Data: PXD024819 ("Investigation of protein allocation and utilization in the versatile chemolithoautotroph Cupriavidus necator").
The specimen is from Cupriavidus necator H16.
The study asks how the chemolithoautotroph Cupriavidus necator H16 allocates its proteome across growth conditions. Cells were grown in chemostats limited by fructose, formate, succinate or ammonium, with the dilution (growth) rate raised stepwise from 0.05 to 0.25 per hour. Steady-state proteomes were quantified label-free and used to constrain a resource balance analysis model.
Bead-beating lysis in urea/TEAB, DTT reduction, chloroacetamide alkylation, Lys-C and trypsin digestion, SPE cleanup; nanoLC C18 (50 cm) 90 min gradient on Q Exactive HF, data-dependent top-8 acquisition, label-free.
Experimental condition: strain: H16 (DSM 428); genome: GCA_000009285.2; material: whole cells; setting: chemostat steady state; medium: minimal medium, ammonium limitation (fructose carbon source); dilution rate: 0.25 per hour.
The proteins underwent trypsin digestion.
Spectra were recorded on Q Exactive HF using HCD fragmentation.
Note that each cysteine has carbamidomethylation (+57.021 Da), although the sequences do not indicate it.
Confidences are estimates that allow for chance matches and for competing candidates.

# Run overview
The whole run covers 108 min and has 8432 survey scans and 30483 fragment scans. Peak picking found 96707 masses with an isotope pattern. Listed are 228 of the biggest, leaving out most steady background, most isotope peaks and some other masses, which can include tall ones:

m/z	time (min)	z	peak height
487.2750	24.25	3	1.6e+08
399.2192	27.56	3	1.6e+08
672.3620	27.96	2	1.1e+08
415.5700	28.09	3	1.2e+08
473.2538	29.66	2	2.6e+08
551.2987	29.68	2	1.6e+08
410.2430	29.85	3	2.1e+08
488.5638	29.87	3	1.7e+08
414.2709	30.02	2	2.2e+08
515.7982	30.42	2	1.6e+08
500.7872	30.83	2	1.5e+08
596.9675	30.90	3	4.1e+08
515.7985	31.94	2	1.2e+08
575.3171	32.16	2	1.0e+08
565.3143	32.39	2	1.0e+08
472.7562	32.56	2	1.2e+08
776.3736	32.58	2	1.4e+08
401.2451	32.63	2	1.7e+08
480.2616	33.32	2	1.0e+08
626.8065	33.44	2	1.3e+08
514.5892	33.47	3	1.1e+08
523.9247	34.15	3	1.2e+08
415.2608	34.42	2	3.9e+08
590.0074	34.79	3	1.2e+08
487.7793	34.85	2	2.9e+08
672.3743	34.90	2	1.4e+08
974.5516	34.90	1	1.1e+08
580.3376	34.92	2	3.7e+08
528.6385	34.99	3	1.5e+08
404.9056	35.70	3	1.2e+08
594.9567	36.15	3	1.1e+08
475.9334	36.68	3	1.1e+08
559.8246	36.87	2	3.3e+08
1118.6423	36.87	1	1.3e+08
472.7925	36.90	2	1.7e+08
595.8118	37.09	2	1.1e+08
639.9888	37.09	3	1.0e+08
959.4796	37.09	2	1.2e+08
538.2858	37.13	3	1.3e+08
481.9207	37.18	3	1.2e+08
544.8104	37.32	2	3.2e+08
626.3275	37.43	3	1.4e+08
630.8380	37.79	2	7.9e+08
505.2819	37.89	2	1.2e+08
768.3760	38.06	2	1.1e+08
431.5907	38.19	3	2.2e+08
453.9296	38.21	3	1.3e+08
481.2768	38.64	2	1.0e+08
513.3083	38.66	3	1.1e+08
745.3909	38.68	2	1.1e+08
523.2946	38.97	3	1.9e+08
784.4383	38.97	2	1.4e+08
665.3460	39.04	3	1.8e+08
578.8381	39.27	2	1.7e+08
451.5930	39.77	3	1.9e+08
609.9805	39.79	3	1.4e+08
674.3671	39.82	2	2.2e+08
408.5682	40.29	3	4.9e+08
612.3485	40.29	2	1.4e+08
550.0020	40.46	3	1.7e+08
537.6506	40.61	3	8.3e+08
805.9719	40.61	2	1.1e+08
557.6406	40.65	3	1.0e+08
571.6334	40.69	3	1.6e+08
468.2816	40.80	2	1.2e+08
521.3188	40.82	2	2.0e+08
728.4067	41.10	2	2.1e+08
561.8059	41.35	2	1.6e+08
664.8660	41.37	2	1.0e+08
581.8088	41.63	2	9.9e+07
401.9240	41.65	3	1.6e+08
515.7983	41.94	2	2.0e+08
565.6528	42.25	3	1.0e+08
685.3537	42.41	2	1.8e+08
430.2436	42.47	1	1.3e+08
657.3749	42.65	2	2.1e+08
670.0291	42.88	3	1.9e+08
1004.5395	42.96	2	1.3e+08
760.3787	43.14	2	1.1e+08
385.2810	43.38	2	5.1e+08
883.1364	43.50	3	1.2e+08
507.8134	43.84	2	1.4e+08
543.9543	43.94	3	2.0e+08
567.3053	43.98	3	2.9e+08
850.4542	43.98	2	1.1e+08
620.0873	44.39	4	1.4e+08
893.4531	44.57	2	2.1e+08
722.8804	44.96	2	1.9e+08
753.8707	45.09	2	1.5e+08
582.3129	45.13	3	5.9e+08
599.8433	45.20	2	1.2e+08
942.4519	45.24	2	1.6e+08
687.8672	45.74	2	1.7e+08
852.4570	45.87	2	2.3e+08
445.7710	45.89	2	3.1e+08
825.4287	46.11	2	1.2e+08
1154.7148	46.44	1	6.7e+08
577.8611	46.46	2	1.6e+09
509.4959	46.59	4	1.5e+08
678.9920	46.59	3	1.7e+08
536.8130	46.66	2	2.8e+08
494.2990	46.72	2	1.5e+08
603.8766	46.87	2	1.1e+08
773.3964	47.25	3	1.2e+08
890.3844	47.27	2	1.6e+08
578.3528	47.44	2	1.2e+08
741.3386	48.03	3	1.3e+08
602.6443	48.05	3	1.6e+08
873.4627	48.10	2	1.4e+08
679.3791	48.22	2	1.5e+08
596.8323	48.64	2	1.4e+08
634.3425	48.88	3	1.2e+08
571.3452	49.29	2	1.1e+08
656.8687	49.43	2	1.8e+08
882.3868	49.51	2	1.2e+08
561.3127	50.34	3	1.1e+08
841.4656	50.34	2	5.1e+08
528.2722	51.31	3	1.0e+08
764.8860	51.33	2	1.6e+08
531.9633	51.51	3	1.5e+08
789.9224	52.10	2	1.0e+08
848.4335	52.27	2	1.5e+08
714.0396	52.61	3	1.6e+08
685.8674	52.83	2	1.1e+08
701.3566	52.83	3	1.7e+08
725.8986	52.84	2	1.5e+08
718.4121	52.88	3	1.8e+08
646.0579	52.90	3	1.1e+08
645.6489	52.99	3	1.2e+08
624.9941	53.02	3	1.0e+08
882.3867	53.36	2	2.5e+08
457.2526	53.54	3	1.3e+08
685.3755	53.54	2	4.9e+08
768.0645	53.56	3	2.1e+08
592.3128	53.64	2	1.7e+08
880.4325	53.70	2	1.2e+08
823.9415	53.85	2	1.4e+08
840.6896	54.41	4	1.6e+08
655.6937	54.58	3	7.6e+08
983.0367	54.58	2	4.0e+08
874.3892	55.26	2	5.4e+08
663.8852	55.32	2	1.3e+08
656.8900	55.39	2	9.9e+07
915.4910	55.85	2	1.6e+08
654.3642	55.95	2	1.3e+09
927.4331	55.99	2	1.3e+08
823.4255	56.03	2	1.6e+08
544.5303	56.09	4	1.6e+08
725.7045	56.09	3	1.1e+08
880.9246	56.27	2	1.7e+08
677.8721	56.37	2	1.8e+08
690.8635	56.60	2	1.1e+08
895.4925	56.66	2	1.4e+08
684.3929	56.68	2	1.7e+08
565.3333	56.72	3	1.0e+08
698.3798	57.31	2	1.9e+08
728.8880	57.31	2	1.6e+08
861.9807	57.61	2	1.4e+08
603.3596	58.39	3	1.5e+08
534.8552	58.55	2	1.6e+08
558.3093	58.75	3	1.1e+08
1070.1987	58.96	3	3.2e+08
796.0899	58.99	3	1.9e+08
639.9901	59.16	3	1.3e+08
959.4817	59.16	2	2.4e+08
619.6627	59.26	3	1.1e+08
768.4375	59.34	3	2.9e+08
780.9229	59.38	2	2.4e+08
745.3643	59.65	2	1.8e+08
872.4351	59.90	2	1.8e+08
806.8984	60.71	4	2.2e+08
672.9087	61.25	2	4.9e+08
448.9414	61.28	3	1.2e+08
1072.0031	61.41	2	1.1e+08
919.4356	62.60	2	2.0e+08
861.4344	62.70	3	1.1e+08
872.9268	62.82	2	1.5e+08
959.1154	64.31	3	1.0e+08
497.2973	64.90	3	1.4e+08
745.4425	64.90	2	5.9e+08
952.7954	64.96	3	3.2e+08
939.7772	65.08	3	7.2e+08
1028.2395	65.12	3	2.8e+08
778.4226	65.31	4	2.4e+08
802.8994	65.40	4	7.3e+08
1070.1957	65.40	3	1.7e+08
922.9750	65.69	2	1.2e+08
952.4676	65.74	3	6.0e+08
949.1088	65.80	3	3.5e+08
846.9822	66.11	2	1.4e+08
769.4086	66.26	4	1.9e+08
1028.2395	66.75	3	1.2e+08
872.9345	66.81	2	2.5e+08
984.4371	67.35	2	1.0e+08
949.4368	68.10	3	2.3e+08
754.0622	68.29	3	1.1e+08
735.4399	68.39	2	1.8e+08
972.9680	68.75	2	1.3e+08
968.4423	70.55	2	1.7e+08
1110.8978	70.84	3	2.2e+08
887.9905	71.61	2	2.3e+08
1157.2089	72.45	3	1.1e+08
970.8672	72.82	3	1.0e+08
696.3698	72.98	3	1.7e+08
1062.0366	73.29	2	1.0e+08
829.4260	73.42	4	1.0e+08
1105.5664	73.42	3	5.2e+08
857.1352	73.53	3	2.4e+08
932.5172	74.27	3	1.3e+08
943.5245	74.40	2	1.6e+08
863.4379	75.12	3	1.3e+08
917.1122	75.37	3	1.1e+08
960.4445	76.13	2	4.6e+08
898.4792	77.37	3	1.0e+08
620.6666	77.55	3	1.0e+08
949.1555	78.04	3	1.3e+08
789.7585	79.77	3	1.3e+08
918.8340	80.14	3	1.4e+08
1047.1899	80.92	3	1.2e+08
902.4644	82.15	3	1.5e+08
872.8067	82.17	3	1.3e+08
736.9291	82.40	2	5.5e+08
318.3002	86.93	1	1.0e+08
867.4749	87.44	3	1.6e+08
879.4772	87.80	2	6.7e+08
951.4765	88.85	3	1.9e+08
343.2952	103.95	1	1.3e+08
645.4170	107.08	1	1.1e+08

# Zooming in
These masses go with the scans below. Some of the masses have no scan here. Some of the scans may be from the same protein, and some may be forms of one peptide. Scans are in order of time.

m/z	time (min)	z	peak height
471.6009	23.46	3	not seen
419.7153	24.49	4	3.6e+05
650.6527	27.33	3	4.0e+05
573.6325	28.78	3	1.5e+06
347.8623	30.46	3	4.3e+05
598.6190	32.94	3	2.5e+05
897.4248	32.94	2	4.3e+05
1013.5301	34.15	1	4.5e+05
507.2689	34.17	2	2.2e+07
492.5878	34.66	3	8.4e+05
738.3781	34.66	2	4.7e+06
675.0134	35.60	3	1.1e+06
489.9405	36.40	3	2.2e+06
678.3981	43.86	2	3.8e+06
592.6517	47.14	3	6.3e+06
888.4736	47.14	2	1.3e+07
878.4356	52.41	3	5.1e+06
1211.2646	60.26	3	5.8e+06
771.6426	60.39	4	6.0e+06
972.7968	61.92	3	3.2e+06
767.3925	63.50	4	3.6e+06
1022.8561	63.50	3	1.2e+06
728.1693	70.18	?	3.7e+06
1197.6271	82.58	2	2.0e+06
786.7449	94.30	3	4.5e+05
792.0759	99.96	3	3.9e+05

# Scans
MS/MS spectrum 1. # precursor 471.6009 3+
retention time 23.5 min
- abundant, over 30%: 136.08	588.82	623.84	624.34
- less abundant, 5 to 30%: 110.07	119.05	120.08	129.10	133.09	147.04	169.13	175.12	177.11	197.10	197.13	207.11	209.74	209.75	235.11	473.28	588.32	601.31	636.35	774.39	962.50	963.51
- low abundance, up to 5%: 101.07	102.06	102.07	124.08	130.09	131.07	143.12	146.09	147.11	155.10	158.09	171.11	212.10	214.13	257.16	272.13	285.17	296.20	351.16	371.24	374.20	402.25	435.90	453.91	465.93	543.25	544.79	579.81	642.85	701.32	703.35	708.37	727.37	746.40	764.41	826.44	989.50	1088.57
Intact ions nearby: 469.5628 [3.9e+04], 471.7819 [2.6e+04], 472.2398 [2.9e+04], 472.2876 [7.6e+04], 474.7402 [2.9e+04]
Peptide call: KPVVYVHDLASGK (high, 99%)
Assigned peaks: immonium H at 110.07; y1-H2O at 129.10; y1-NH3 at 130.09; immonium Y at 136.08; y1 at 147.11; internal PVV at 296.20; precursor-NH3^3 at 465.93; y10^2 at 544.79; y12^2 at 642.85; y7 at 727.37; y8 at 826.44; y9 at 989.50; y10 at 1088.57

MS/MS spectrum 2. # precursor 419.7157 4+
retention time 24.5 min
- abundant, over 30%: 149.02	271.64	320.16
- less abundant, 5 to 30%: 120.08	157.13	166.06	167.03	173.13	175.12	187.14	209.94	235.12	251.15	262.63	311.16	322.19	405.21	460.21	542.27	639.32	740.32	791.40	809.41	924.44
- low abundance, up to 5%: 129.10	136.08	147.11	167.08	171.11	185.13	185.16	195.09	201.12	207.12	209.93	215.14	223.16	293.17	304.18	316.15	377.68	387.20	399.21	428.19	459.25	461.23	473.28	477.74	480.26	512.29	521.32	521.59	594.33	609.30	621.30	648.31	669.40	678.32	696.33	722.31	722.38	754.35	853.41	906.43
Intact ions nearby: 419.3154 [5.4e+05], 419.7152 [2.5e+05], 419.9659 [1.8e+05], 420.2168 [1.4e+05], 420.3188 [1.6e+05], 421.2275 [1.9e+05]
Peptide call: IALHGTESLDPHTER (high, 99%)
Assigned peaks: a2 at 157.13; internal SL-CO at 173.13; y1 at 175.12; b2 at 185.13; internal HG at 195.09; internal SL at 201.12; internal PH-CO at 207.12; internal LH-CO at 223.16; internal PH at 235.12; internal LH at 251.15; y4-H2O^2 at 262.63; y4^2 at 271.64; y5-H2O^2 at 311.16; internal SLD at 316.15; y5^2 at 320.16; internal ALH at 322.19; y6^2 at 377.68; y3-H2O at 387.20; y3 at 405.21; y12^3 at 460.21; y8^2 at 477.74; y14^3 at 521.59; y4 at 542.27; y11^2 at 621.30; y5 at 639.32; b7 at 722.38; y6 at 754.35; b8-H2O at 791.40; b8 at 809.41

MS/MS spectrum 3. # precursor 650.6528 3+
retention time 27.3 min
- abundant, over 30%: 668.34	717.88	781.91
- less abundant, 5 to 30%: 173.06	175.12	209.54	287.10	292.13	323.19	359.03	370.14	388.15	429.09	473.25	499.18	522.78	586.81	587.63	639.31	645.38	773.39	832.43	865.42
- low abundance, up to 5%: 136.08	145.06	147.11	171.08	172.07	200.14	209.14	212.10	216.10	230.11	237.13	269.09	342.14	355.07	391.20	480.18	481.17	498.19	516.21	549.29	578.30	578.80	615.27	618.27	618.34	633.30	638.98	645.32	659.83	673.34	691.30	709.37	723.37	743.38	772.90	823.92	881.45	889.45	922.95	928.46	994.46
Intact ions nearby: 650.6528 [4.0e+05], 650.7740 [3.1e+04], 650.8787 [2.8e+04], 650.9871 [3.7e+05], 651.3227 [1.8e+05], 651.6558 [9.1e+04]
Peptide call: DGNTQVYQVNADGSGIRR (high, 99%)
Assigned peaks: immonium Y at 136.08; a2 at 145.06; internal GN at 172.07; b2 at 173.06; y1 at 175.12; internal TQ-H2O at 212.10; internal NT at 216.10; internal TQ at 230.11; b3-H2O at 269.09; b3 at 287.10; internal YQ at 292.13; y6^2 at 323.19; b4-H2O at 370.14; b4 at 388.15; internal QVY at 391.20; y9^2 at 473.25; b5-H2O at 498.19; b5-NH3 at 499.18; b5 at 516.21; y10^2 at 522.78; y11-NH3^2 at 578.30; y11-NH3^2 M+1 at 578.80; y11^2 at 586.81; b6 at 615.27; y6 at 645.38; y12-NH3^2 at 659.83; y12^2 at 668.34; y13-NH3^2 at 709.37; y13^2 at 717.88; y7-NH3 at 743.38; y14-H2O^2 at 772.90; y14-NH3^2 at 773.39; y14^2 at 781.91; y15-NH3^2 at 823.92; y15^2 at 832.43; y16^2 at 889.45; y9-NH3 at 928.46

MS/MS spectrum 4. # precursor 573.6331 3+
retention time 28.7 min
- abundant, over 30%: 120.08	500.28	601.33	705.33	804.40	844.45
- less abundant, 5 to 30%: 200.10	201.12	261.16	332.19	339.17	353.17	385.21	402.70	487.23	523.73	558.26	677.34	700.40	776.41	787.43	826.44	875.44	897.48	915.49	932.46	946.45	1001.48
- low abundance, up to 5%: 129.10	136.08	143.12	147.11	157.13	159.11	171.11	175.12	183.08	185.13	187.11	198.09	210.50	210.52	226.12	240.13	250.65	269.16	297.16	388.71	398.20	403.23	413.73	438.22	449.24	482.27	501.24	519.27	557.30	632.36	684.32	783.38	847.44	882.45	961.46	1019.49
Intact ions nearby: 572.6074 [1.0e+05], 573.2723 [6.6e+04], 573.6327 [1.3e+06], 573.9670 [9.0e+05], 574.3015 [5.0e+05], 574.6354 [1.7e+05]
Peptide call: SRGADAFVAGSVTPAAGGK (high, 99%)
Assigned peaks: immonium F at 120.08; y1-H2O at 129.10; internal VA-CO at 143.12; y1 at 147.11; internal VA at 171.11; y2-NH3 at 187.11; internal AAG at 200.10; internal VT at 201.12; internal PAA at 240.13; y6^2 at 250.65; y3 at 261.16; internal PAAG at 297.16; y4 at 332.19; b7^2 at 353.17; y9-H2O^2 at 385.21; b8^2 at 402.70; y5 at 403.23; y10-H2O^2 at 413.73; b9^2 at 438.22; y11-H2O^2 at 449.24; b5 at 487.23; y6 at 500.28; b11-H2O^2 at 501.24; b6 at 558.26; y7 at 601.33; a7 at 677.34; y8 at 700.40; b7 at 705.33; a8 at 776.41; y9 at 787.43; b8 at 804.40; y10-H2O at 826.44; y10 at 844.45; a9 at 847.44; b9 at 875.44; y11-H2O at 897.48; y11 at 915.49; b10 at 932.46; b11-H2O at 1001.48; b11 at 1019.49

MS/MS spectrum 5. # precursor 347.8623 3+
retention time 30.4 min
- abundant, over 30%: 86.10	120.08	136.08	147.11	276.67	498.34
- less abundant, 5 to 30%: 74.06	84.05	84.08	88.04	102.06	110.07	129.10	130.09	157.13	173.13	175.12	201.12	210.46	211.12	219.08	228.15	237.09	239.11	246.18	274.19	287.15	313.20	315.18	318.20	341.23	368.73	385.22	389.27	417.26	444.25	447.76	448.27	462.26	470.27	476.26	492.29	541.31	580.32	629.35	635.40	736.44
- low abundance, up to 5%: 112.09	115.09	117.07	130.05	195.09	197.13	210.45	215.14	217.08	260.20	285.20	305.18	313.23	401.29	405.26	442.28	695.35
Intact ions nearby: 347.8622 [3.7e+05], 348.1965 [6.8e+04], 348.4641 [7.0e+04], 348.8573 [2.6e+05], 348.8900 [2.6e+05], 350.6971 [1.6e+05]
Peptide call: FRLYDTVK (high, 99%)
Assigned peaks: y1^2 at 74.06; immonium K-NH3 at 84.08; immonium L/I at 86.10; immonium D at 88.04; immonium R-NH3 at 112.09; immonium F at 120.08; y1-H2O at 129.10; y1-NH3 at 130.09; immonium Y at 136.08; y1 at 147.11; internal TV-CO at 173.13; internal TV at 201.12; internal DT at 217.08; y2 at 246.18; b2-NH3 at 287.15; a3 at 389.27; b3 at 417.26; y4-H2O at 444.25; y7^2 at 447.76; y4 at 462.26; b4 at 580.32; b5 at 695.35

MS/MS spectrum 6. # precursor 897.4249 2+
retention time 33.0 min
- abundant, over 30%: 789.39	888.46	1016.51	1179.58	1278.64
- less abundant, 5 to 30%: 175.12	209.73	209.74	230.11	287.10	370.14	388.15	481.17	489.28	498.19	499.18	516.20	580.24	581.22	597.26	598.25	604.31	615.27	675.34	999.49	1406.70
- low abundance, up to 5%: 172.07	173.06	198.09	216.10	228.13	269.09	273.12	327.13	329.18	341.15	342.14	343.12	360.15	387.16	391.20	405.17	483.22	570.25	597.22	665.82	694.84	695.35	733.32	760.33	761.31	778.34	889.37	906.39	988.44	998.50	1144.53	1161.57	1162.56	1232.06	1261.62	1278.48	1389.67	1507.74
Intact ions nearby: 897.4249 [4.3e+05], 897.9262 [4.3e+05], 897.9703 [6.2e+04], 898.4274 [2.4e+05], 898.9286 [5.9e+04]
Against scan 3, the neutral mass is about 156.10 Da lighter. The peaks in common include scan 3's b2, b3, b4, b5, b6 and y1. Shifted by that mass: scan 3's y6 to 489.28 (y5 here).
Peptide call: DGNTQVYQVNADGSGIR (high, 99%)
Assigned peaks: internal GN at 172.07; b2 at 173.06; y1 at 175.12; internal NT-H2O at 198.09; internal NT at 216.10; internal QV at 228.13; internal TQ at 230.11; b3-H2O at 269.09; internal GNT at 273.12; b3 at 287.10; internal TQV at 329.18; a4 at 360.15; b4-H2O at 370.14; b4 at 388.15; internal QVY at 391.20; y5 at 489.28; b5-H2O at 498.19; b5-NH3 at 499.18; b5 at 516.20; b6-H2O at 597.26; b6-NH3 at 598.25; y6 at 604.31; b6 at 615.27; y7 at 675.34; y13-H2O^2 at 694.84; y13-NH3^2 at 695.35; b7-H2O at 760.33; b7-NH3 at 761.31; b7 at 778.34; y8 at 789.39; y9 at 888.46; b8-NH3 at 889.37; b8 at 906.39; b9-NH3 at 988.44; y10-H2O at 998.50; y10-NH3 at 999.49; y10 at 1016.51; y11-H2O at 1161.57; y11-NH3 at 1162.56; y11 at 1179.58; y12-NH3 at 1261.62; y12 at 1278.64; y13-NH3 at 1389.67; y13 at 1406.70; y14 at 1507.74

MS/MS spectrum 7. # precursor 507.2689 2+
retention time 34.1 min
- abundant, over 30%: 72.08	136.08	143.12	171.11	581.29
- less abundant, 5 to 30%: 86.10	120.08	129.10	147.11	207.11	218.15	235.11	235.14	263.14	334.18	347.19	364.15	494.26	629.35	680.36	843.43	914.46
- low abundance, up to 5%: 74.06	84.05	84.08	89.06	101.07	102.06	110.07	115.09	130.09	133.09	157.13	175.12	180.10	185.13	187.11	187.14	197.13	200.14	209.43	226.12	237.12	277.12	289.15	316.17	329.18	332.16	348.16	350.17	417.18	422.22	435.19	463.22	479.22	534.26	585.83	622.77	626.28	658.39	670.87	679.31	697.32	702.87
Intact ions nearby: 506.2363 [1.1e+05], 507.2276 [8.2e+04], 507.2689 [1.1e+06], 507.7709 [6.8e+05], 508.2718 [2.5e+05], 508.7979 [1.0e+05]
Peptide call: VAYVSFEAK (high, 99%)
Assigned peaks: immonium V at 72.08; immonium E-H2O at 84.05; immonium K-NH3 at 84.08; immonium E at 102.06; immonium F at 120.08; y1-H2O at 129.10; y1-NH3 at 130.09; immonium Y at 136.08; a2 at 143.12; y1 at 147.11; b2 at 171.11; internal VS at 187.11; y2-H2O at 200.14; internal AY-CO at 207.11; y2 at 218.15; internal AY at 235.11; internal YV-CO at 235.14; internal YV at 263.14; internal FE at 277.12; b3-H2O at 316.17; y3-H2O at 329.18; internal YVS-H2O at 332.16; b3 at 334.18; y3 at 347.19; internal FEA at 348.16; internal YVS at 350.17; internal SFE at 364.15; y7^2 at 422.22; internal SFEA at 435.19; internal VSFE at 463.22; y4 at 494.26; y5 at 581.29; y6 at 680.36; y7 at 843.43; y8 at 914.46

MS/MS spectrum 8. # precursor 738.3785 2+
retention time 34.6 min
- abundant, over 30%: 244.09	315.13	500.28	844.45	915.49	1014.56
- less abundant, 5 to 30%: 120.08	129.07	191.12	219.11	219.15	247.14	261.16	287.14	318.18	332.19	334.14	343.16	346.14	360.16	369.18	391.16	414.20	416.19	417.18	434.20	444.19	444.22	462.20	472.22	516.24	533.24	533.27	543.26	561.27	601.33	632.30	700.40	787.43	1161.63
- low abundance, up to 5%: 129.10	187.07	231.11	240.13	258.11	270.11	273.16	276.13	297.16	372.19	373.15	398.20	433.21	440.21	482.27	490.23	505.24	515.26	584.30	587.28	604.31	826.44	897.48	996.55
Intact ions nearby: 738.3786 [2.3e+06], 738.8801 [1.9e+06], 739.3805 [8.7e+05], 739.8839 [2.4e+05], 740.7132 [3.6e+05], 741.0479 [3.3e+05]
Compared with scan 4, the neutral mass is about 243.14 Da lighter. Shared peaks include that scan's y3, y4, y6, y7, y8, y9, y10 and y11. Shifted by that mass: scan 4's b5 to 244.09 (b3 here), b6 to 315.13 (b4 here), b7 to 462.20 (b5 here), b8 to 561.27 (b6 here), b9 to 632.30 (b7 here).
Peptide call: GADAFVAGSVTPAAGGK (high, 99%)
Assigned peaks: immonium F at 120.08; b2 at 129.07; y1-H2O at 129.10; internal AD at 187.07; internal AF-CO at 191.12; internal AF at 219.11; internal FV-CO at 219.15; internal PAA at 240.13; b3 at 244.09; internal FV at 247.14; internal ADA at 258.11; y3 at 261.16; a4 at 287.14; internal PAAG at 297.16; b4 at 315.13; internal AFV at 318.18; y4 at 332.19; internal DAF at 334.14; internal DAFV at 433.21; a5 at 434.20; b5-H2O at 444.19; b5 at 462.20; y6 at 500.28; a6 at 533.27; b6-H2O at 543.26; b6 at 561.27; y7-NH3 at 584.30; y7 at 601.33; a7 at 604.31; b7 at 632.30; y8 at 700.40; y9 at 787.43; y10-H2O at 826.44; y10 at 844.45; y11-H2O at 897.48; y11 at 915.49; y12-H2O at 996.55; y12 at 1014.56; y13 at 1161.63

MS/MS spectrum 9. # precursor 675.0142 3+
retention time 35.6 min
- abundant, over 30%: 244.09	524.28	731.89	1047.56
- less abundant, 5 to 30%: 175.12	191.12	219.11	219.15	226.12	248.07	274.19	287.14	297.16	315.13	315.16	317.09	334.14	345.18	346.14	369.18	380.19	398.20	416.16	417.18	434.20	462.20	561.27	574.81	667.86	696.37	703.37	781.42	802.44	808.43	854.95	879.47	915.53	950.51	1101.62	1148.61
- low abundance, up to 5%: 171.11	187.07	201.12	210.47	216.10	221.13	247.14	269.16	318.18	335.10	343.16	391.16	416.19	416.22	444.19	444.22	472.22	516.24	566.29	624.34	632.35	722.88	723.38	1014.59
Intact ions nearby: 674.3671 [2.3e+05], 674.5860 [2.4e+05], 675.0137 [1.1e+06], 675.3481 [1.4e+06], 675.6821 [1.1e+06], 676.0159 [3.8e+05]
Compared with scan 8, this peptide measures about 547.28 Da heavier. Recurring here: that scan's b3, b4, b5 and b6. Shifted by that mass: that scan's y3 to 808.43 (y7 here), y4 to 879.47 (y8 here), y6 to 1047.56 (y10 here), y7 to 1148.61 (y11 here).
Peptide call: GADAFVAGSVTPAAGGKYEVR (high, 99%)
Assigned peaks: internal VA at 171.11; y1 at 175.12; internal AD at 187.07; internal AF-CO at 191.12; internal VT at 201.12; a3 at 216.10; internal AF at 219.11; internal FV-CO at 219.15; b3 at 244.09; internal FV at 247.14; y2 at 274.19; a4 at 287.14; internal PAAG at 297.16; b4 at 315.13; internal VAGS at 315.16; internal AFV at 318.18; internal DAF at 334.14; internal GSVT at 345.18; a5 at 434.20; b5-H2O at 444.19; b5 at 462.20; y10^2 at 524.28; b6 at 561.27; y4 at 566.29; y11^2 at 574.81; y12^2 at 624.34; y13^2 at 667.86; y14^2 at 696.37; y15-H2O^2 at 722.88; y15-H2O^2 M+1 at 723.38; y15^2 at 731.89; y16^2 at 781.42; y7 at 808.43; y17^2 at 854.95; y8 at 879.47; y9 at 950.51; y10 at 1047.56; y11 at 1148.61
Likely also present: SCSVLVATDVAAR (2+), giving b2 at 248.07; b3 at 335.10; y7 at 703.37; y8 at 802.44; y9 at 915.53; y10 at 1014.59; y11 at 1101.62

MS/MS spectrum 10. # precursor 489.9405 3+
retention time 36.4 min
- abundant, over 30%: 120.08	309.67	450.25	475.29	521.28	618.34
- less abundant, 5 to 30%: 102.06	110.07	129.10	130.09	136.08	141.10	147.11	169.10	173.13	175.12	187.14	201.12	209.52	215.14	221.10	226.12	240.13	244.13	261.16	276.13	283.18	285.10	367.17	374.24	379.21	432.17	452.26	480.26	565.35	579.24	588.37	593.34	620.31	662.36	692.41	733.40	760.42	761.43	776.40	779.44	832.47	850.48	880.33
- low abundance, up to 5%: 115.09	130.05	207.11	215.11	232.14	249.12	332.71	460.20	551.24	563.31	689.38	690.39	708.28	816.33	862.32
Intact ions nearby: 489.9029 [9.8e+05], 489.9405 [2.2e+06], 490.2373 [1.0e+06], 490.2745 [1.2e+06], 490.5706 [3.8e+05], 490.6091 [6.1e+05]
Peptide call: ATGHLIVSAPAAFGR (high, 99%)
Assigned peaks: immonium H at 110.07; immonium F at 120.08; internal AP-CO at 141.10; internal AP at 169.10; y1 at 175.12; y2-NH3 at 215.11; y2 at 232.14; internal APA at 240.13; y6^2 at 309.67; b4 at 367.17; y3 at 379.21; y4 at 450.25; a5 at 452.26; b5 at 480.26; y5 at 521.28; a6 at 565.35; b6 at 593.34; y6 at 618.34; y7 at 689.38; b7 at 692.41; b8-H2O at 761.43; y8 at 776.40; b8 at 779.44; b9-H2O at 832.47; b9 at 850.48
Likely also present: M[Oxidation]HFFEGDITINK (3+), giving y1 at 147.11; y2 at 261.16; b2 at 285.10; y3 at 374.24; b3 at 432.17; y4 at 475.29; b4 at 579.24; y5 at 588.37; b5 at 708.28; y7 at 760.42; b7 at 880.33

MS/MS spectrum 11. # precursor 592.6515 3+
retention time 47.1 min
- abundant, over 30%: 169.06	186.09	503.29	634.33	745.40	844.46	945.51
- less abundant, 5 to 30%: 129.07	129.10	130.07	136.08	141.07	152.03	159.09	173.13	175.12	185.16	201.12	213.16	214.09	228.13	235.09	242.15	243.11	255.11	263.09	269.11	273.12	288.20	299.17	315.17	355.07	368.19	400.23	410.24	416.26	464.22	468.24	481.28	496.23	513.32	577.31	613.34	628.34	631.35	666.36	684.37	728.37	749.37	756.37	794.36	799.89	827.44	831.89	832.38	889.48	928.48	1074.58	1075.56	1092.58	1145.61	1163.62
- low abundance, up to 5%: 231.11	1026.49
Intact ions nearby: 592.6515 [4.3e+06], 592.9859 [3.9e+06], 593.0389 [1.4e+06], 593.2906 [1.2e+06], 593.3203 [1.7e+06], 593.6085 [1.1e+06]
Peptide call: GQSLGGLAFTVNQSQLR (high, 99%)
Assigned peaks: b2-NH3 at 169.06; internal SL-CO at 173.13; y1 at 175.12; b2 at 186.09; internal SL at 201.12; internal LGG at 228.13; internal QL at 242.15; internal NQ at 243.11; b3-H2O at 255.11; b3 at 273.12; y2 at 288.20; internal GGLA at 299.17; internal TVN at 315.17; b4-H2O at 368.19; y3 at 416.26; y4 at 503.29; b7 at 613.34; y5 at 631.35; b8-H2O at 666.36; b8 at 684.37; y6-NH3 at 728.37; y6 at 745.40; y7-NH3 at 827.44; y7 at 844.46; y8-NH3 at 928.48; y8 at 945.51; y9-H2O at 1074.58; y9-NH3 at 1075.56; y9 at 1092.58; b12 at 1145.61; y10 at 1163.62

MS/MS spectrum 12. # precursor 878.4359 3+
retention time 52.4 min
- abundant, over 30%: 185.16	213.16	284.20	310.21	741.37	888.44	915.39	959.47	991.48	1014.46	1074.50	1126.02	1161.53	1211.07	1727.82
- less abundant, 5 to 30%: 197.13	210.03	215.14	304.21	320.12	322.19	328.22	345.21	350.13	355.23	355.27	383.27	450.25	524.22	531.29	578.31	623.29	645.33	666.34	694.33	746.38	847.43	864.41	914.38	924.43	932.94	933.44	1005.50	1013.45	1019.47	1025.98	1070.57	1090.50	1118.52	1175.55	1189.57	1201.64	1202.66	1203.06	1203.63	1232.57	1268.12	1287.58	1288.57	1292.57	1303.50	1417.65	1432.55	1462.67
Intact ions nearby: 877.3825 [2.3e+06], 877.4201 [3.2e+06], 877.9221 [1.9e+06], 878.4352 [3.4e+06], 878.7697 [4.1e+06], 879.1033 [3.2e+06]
Peptide call: VLAVAEWHPNVGGAASDAFYQQFR (high, 99%)
Assigned peaks: a2 at 185.16; b2 at 213.16; b3 at 284.20; y2 at 322.19; internal LAVA at 355.23; a4 at 355.27; b4 at 383.27; y3 at 450.25; internal AEWH at 524.22; y4 at 578.31; y5 at 741.37; y16^2 at 864.41; y6 at 888.44; y17-NH3^2 at 924.43; y17^2 at 932.94; y17^2 M+1 at 933.44; y7 at 959.47; y18^2 at 1025.98; y8 at 1074.50; y19^2 at 1090.50; y20^2 at 1126.02; y9 at 1161.53; y21^2 at 1175.55; y22^2 at 1211.07; y10 at 1232.57; y13 at 1417.65; y16 at 1727.82

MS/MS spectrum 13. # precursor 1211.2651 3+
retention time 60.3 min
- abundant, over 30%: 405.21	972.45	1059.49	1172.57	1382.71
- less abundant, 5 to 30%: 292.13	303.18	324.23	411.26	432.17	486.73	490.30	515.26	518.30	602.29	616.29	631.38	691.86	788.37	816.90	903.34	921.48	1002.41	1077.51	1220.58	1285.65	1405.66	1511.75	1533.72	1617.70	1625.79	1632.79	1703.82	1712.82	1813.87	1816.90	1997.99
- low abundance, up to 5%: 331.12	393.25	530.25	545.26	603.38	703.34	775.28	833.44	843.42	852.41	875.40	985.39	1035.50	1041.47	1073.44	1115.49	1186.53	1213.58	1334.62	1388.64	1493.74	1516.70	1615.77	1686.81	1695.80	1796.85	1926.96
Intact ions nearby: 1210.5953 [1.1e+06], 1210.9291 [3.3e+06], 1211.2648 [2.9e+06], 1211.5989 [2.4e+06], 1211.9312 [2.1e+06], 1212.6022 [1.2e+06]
Peptide call: YQLLISDSDGQNAQVALTSNEPIISPSWSPDGAR at M+2 (high, 99%)
Assigned peaks: b2 at 292.13; y3 at 303.18; internal PII at 324.23; internal SNE at 331.12; b3 at 405.21; internal PIIS at 411.26; internal TSNE at 432.17; y9^2 at 486.73; a4 at 490.30; y5 at 515.26; b4 at 518.30; y10^2 at 530.25; y6 at 602.29; a5 at 603.38; b5 at 631.38; y13^2 at 691.86; y7 at 788.37; b7 at 833.44; y8 at 875.40; y9 at 972.45; b9 at 1035.50; y10-H2O at 1041.47; y10 at 1059.49; y11 at 1172.57; b11 at 1220.58; y12 at 1285.65; b12 at 1334.62; y13 at 1382.71; b13-NH3 at 1388.64; b13 at 1405.66; y14-H2O at 1493.74; y14 at 1511.75; b14-NH3 at 1516.70; b14 at 1533.72; b15-NH3 at 1615.77; y15 at 1625.79; b15 at 1632.79; b16-NH3 at 1686.81; y16-NH3 at 1695.80; b16 at 1703.82; y16 at 1712.82; y17-NH3 at 1796.85; y17 at 1813.87; b17 at 1816.90; y18 at 1926.96; y19 at 1997.99

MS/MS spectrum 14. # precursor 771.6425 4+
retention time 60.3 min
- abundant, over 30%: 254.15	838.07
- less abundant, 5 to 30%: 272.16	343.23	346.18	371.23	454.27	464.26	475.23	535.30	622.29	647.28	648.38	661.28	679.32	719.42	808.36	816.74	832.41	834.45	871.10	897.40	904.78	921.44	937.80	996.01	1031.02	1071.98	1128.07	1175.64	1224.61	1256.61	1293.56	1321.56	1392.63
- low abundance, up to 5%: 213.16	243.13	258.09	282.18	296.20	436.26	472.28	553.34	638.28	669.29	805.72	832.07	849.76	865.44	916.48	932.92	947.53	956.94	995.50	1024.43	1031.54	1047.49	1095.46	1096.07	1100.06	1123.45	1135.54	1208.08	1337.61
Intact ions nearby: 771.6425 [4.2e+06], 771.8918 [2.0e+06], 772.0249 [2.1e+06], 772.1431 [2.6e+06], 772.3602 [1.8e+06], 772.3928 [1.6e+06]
Peptide call: ASLVTVPCGHALM[Oxidation]GERPDEVLDALAAFAR at M+1 (high, 99%)
Assigned peaks: internal LV at 213.16; b3-H2O at 254.15; internal PC at 258.09; b3 at 272.16; a4 at 343.23; b4 at 371.23; b5-H2O at 454.27; y4 at 464.26; b5 at 472.28; y5 at 535.30; b6-H2O at 553.34; y6 at 648.38; y7 at 719.42; y22^3 at 805.72; y8 at 834.45; y23^3 at 838.07; y16^2 at 865.44; y24^3 at 871.10; y25^3 at 904.78; y26^3 at 937.80; y9 at 947.53; y18^2 at 995.50; y18^2 M+1 at 996.01; y19^2 at 1031.02; y21-CH4SO^2 at 1096.07; y21^2 at 1128.07; y11 at 1175.64; y22^2 at 1208.08; y23-CH4SO^2 at 1224.61; y23^2 at 1256.61

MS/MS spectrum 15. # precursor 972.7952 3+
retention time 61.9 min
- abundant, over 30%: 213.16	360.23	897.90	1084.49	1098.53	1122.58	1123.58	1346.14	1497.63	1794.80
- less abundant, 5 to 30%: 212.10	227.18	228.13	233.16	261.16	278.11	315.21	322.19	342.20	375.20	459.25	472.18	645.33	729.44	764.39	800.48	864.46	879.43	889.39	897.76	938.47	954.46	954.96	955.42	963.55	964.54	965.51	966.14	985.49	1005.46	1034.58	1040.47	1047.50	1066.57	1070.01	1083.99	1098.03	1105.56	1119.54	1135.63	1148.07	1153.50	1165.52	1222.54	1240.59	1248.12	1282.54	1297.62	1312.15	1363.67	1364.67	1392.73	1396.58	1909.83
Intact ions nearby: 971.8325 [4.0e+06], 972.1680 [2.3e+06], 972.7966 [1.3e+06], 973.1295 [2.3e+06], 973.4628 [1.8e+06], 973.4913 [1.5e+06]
Peptide call: VLFLNYSAVDPSLTNENCSFWHFR (high, 99%)
Assigned peaks: b2 at 213.16; internal LN at 228.13; internal LF-CO at 233.16; internal LF at 261.16; internal NY at 278.11; y2 at 322.19; b3 at 360.23; internal FLN at 375.20; y3 at 459.25; y4 at 645.33; y6 at 879.43; y14-NH3^2 at 889.39; y14^2 at 897.90; y15^2 at 955.42; y17^2 at 1040.47; y18^2 at 1083.99; y18^2 M+1 at 1084.49; b10-NH3 at 1105.56; b10 at 1122.58; y8 at 1153.50; y19^2 at 1165.52; y20^2 at 1222.54; y9 at 1282.54; y10 at 1396.58; y11 at 1497.63; y14 at 1794.80; y15 at 1909.83

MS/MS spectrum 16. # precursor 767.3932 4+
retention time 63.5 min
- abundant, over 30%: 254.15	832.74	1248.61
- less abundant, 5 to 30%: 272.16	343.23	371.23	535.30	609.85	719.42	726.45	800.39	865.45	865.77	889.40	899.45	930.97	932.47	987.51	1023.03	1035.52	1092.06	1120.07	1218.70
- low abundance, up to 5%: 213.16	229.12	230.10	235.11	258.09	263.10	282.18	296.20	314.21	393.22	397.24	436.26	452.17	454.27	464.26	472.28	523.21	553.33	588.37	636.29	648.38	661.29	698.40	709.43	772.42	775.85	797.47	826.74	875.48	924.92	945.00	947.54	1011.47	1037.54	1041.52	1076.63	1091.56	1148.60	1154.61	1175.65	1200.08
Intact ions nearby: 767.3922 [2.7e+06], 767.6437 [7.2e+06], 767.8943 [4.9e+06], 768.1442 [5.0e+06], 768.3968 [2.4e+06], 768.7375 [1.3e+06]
Peptide call: ASLVTVPCGHALMGERPDEVLDALAAFAR (high, 99%)
Assigned peaks: internal LV at 213.16; internal EV at 229.12; internal PC-CO at 230.10; b3-H2O at 254.15; internal PC at 258.09; b3 at 272.16; internal LVT-H2O at 296.20; internal LVT at 314.21; a4 at 343.23; b4 at 371.23; y3 at 393.22; internal VTVP at 397.24; internal PCGH at 452.17; b5-H2O at 454.27; y4 at 464.26; b5 at 472.28; internal PCGHA at 523.21; y5 at 535.30; b6-H2O at 553.33; internal PCGHAL at 636.29; y6 at 648.38; y7 at 719.42; y14^2 at 772.42; y22^3 at 800.39; y23^3 at 832.74; y16^2 at 865.45; y24^3 at 865.77; y25^3 at 899.45; y17^2 at 930.97; y26^3 at 932.47; y9 at 947.54; y18^2 at 987.51; y19^2 at 1023.03; y20^2 at 1091.56; y20^2 M+1 at 1092.06; y21^2 at 1120.07; y11 at 1175.65; y22^2 at 1200.08; y23^2 at 1248.61
Likely also present: VAELAGDAVTNIICSEAGLALSK (3+), giving y6 at 588.37; y9 at 875.48; y10 at 1035.52; b11 at 1041.52; y11 at 1148.60; b12 at 1154.61

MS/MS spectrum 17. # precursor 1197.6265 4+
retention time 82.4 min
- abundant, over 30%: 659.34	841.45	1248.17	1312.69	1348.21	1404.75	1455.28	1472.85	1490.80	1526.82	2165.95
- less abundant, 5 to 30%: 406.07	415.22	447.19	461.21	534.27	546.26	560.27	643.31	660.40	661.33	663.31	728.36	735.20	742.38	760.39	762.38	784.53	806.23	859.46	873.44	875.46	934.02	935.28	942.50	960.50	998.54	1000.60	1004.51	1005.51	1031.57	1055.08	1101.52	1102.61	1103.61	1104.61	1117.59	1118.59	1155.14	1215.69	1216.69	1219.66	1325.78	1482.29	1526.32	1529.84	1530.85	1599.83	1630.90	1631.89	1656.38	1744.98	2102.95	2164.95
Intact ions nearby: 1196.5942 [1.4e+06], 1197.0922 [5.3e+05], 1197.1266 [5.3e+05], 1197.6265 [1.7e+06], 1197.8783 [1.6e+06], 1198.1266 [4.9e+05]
Peptide call: not identified

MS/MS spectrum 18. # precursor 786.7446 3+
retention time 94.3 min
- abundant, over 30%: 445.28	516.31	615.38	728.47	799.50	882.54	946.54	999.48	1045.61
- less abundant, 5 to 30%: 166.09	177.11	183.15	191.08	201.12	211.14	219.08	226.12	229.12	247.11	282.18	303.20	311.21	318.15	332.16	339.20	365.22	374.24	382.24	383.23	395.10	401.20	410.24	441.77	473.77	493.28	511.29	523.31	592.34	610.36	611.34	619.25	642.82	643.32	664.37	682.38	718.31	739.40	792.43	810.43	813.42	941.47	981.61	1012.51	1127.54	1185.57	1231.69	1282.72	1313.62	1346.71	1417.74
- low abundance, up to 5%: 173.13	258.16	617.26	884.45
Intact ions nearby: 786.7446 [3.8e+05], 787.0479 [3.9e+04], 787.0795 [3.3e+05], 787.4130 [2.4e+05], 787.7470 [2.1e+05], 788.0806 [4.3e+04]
Peptide call: GAPLATVEAMADWVM[Oxidation]ALVAAAGVK (high, 99%)
Assigned peaks: internal TV-CO at 173.13; internal PL-CO at 183.15; internal M[Oxidation]A-CO at 191.08; internal TV at 201.12; internal PL at 211.14; internal M[Oxidation]A at 219.08; b3 at 226.12; internal VE at 229.12; internal VM[Oxidation] at 247.11; internal APL at 282.18; y3 at 303.20; a4 at 311.21; internal VM[Oxidation]A at 318.15; internal M[Oxidation]AL at 332.16; b4 at 339.20; y4 at 374.24; a5 at 382.24; internal PLAT at 383.23; internal ATVE at 401.20; b5 at 410.24; y10-CH4SO^2 at 441.77; y5 at 445.28; y10^2 at 473.77; b6-H2O at 493.28; b6 at 511.29; y6 at 516.31; y11^2 at 523.31; b7-H2O at 592.34; b7 at 610.36; internal PLATVE at 611.34; y7 at 615.38; y8 at 728.47; b8 at 739.40; b9-H2O at 792.43; y9 at 799.50; b9 at 810.43; y10-CH4SO at 882.54; b10 at 941.47; y10 at 946.54; y11-CH4SO at 981.61; b11 at 1012.51; y11 at 1045.61; b12 at 1127.54; y12 at 1231.69; y13-CH4SO at 1282.72; b13 at 1313.62; y13 at 1346.71; y14 at 1417.74

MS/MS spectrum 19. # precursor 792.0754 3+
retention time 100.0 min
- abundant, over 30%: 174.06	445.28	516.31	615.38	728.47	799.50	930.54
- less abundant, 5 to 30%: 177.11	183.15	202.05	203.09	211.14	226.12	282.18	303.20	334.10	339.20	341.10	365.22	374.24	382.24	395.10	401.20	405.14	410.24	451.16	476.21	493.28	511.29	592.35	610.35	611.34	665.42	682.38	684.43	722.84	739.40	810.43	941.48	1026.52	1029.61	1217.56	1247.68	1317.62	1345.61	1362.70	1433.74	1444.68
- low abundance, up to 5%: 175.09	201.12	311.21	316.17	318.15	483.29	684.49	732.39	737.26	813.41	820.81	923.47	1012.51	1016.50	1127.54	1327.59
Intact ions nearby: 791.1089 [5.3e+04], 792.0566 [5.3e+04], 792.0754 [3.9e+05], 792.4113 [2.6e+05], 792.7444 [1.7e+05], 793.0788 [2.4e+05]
Against scan 18, this peptide measures about 15.99 Da heavier. Shared peaks include that scan's b9, y3, y4, y5, y6, y7, y8 and y9.
Peptide call: GAPLATVEAM[Oxidation]ADW[Oxidation]VMALVAAAGVK (medium, 70%) / GAPLATVEAMADW[Oxidation]VM[Oxidation]ALVAAAGVK (very low, 30%)
The peaks do not settle the modification site.
Assigned peaks for the leading candidate: internal MA-CO at 175.09; internal PL-CO at 183.15; internal TV at 201.12; internal MA at 203.09; internal PL at 211.14; b3 at 226.12; internal APL at 282.18; y3 at 303.20; a4 at 311.21; internal MAL at 316.17; internal M[Oxidation]AD at 334.10; b4 at 339.20; y4 at 374.24; a5 at 382.24; internal ATVE at 401.20; b5 at 410.24; y5 at 445.28; a6 at 483.29; b6-H2O at 493.28; b6 at 511.29; y6 at 516.31; b7-H2O at 592.35; b7 at 610.35; internal PLATVE at 611.34; y7 at 615.38; y8 at 728.47; b8 at 739.40; y9 at 799.50; b9 at 810.43; y18-H2O^2 at 923.47; y10 at 930.54; y11 at 1029.61; a13 at 1317.62; b13-H2O at 1327.59; b13 at 1345.61; b14 at 1444.68

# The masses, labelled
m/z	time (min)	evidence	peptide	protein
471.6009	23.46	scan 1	KPVVYVHDLASGK	tolB
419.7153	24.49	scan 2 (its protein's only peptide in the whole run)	IALHGTESLDPHTER	Type VI secretion protein (A0A1K0IFK6) (rests on one peptide)
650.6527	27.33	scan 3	DGNTQVYQVNADGSGIRR	tolB
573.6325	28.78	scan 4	SRGADAFVAGSVTPAAGGK	tolB
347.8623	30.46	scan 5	FRLYDTVK	tolB
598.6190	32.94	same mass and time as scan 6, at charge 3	DGNTQVYQVNADGSGIR	tolB
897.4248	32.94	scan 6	DGNTQVYQVNADGSGIR	tolB
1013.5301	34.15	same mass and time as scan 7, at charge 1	VAYVSFEAK	tolB
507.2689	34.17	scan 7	VAYVSFEAK	tolB
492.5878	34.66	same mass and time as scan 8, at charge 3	GADAFVAGSVTPAAGGK	tolB
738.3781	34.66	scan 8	GADAFVAGSVTPAAGGK	tolB
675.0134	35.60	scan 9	GADAFVAGSVTPAAGGKYEVR	tolB
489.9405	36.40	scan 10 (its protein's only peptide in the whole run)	ATGHLIVSAPAAFGR	LysR family transcriptional regulator (Q0K5R7) (rests on one peptide)
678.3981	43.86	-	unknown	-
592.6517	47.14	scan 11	GQSLGGLAFTVNQSQLR	tolB
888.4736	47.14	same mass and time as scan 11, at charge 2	GQSLGGLAFTVNQSQLR	tolB
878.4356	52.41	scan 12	VLAVAEWHPNVGGAASDAFYQQFR	ABC-type transporter, periplasmic component: HAAT family (Q0KCT6)
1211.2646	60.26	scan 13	YQLLISDSDGQNAQVALTSNEPIISPSWSPDGAR at M+2	tolB
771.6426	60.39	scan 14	ASLVTVPCGHALM[Oxidation]GERPDEVLDALAAFAR at M+1	Alpha/beta hydrolase (Q0KC19)
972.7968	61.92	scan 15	VLFLNYSAVDPSLTNENCSFWHFR	ABC-type transporter, periplasmic component: HAAT family (Q0KCT6)
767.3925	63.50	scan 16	ASLVTVPCGHALMGERPDEVLDALAAFAR	Alpha/beta hydrolase (Q0KC19)
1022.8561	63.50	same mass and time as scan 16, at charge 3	ASLVTVPCGHALMGERPDEVLDALAAFAR	Alpha/beta hydrolase (Q0KC19)
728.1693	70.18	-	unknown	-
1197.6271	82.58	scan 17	unknown	-
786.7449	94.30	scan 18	GAPLATVEAMADWVM[Oxidation]ALVAAAGVK	Alpha/beta hydrolase (Q0KC19)
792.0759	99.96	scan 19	GAPLATVEAM[Oxidation]ADW[Oxidation]VMALVAAAGVK (site uncertain)	Alpha/beta hydrolase (Q0KC19)

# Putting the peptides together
- Scans 1, 3, 4, 5, 6, 7, 8, 9, 11 and 13: 10 peptides of Tol-Pal system protein TolB (tolB, Q0K7W5). These scans cover residues 122-169, 204-259 and 289-306 of its 457 residues.
- Scans 12 and 15: 2 peptides of ABC-type transporter, periplasmic component: HAAT family (H16_A1043, Q0KCT6). These scans cover residues 130-153 and 284-307 of its 418 residues.
- Scans 14, 16, 18 and 19: 2 peptides of Alpha/beta hydrolase (H16_A1312, Q0KC19). These scans cover residues 66-89 and 240-268 of its 274 residues.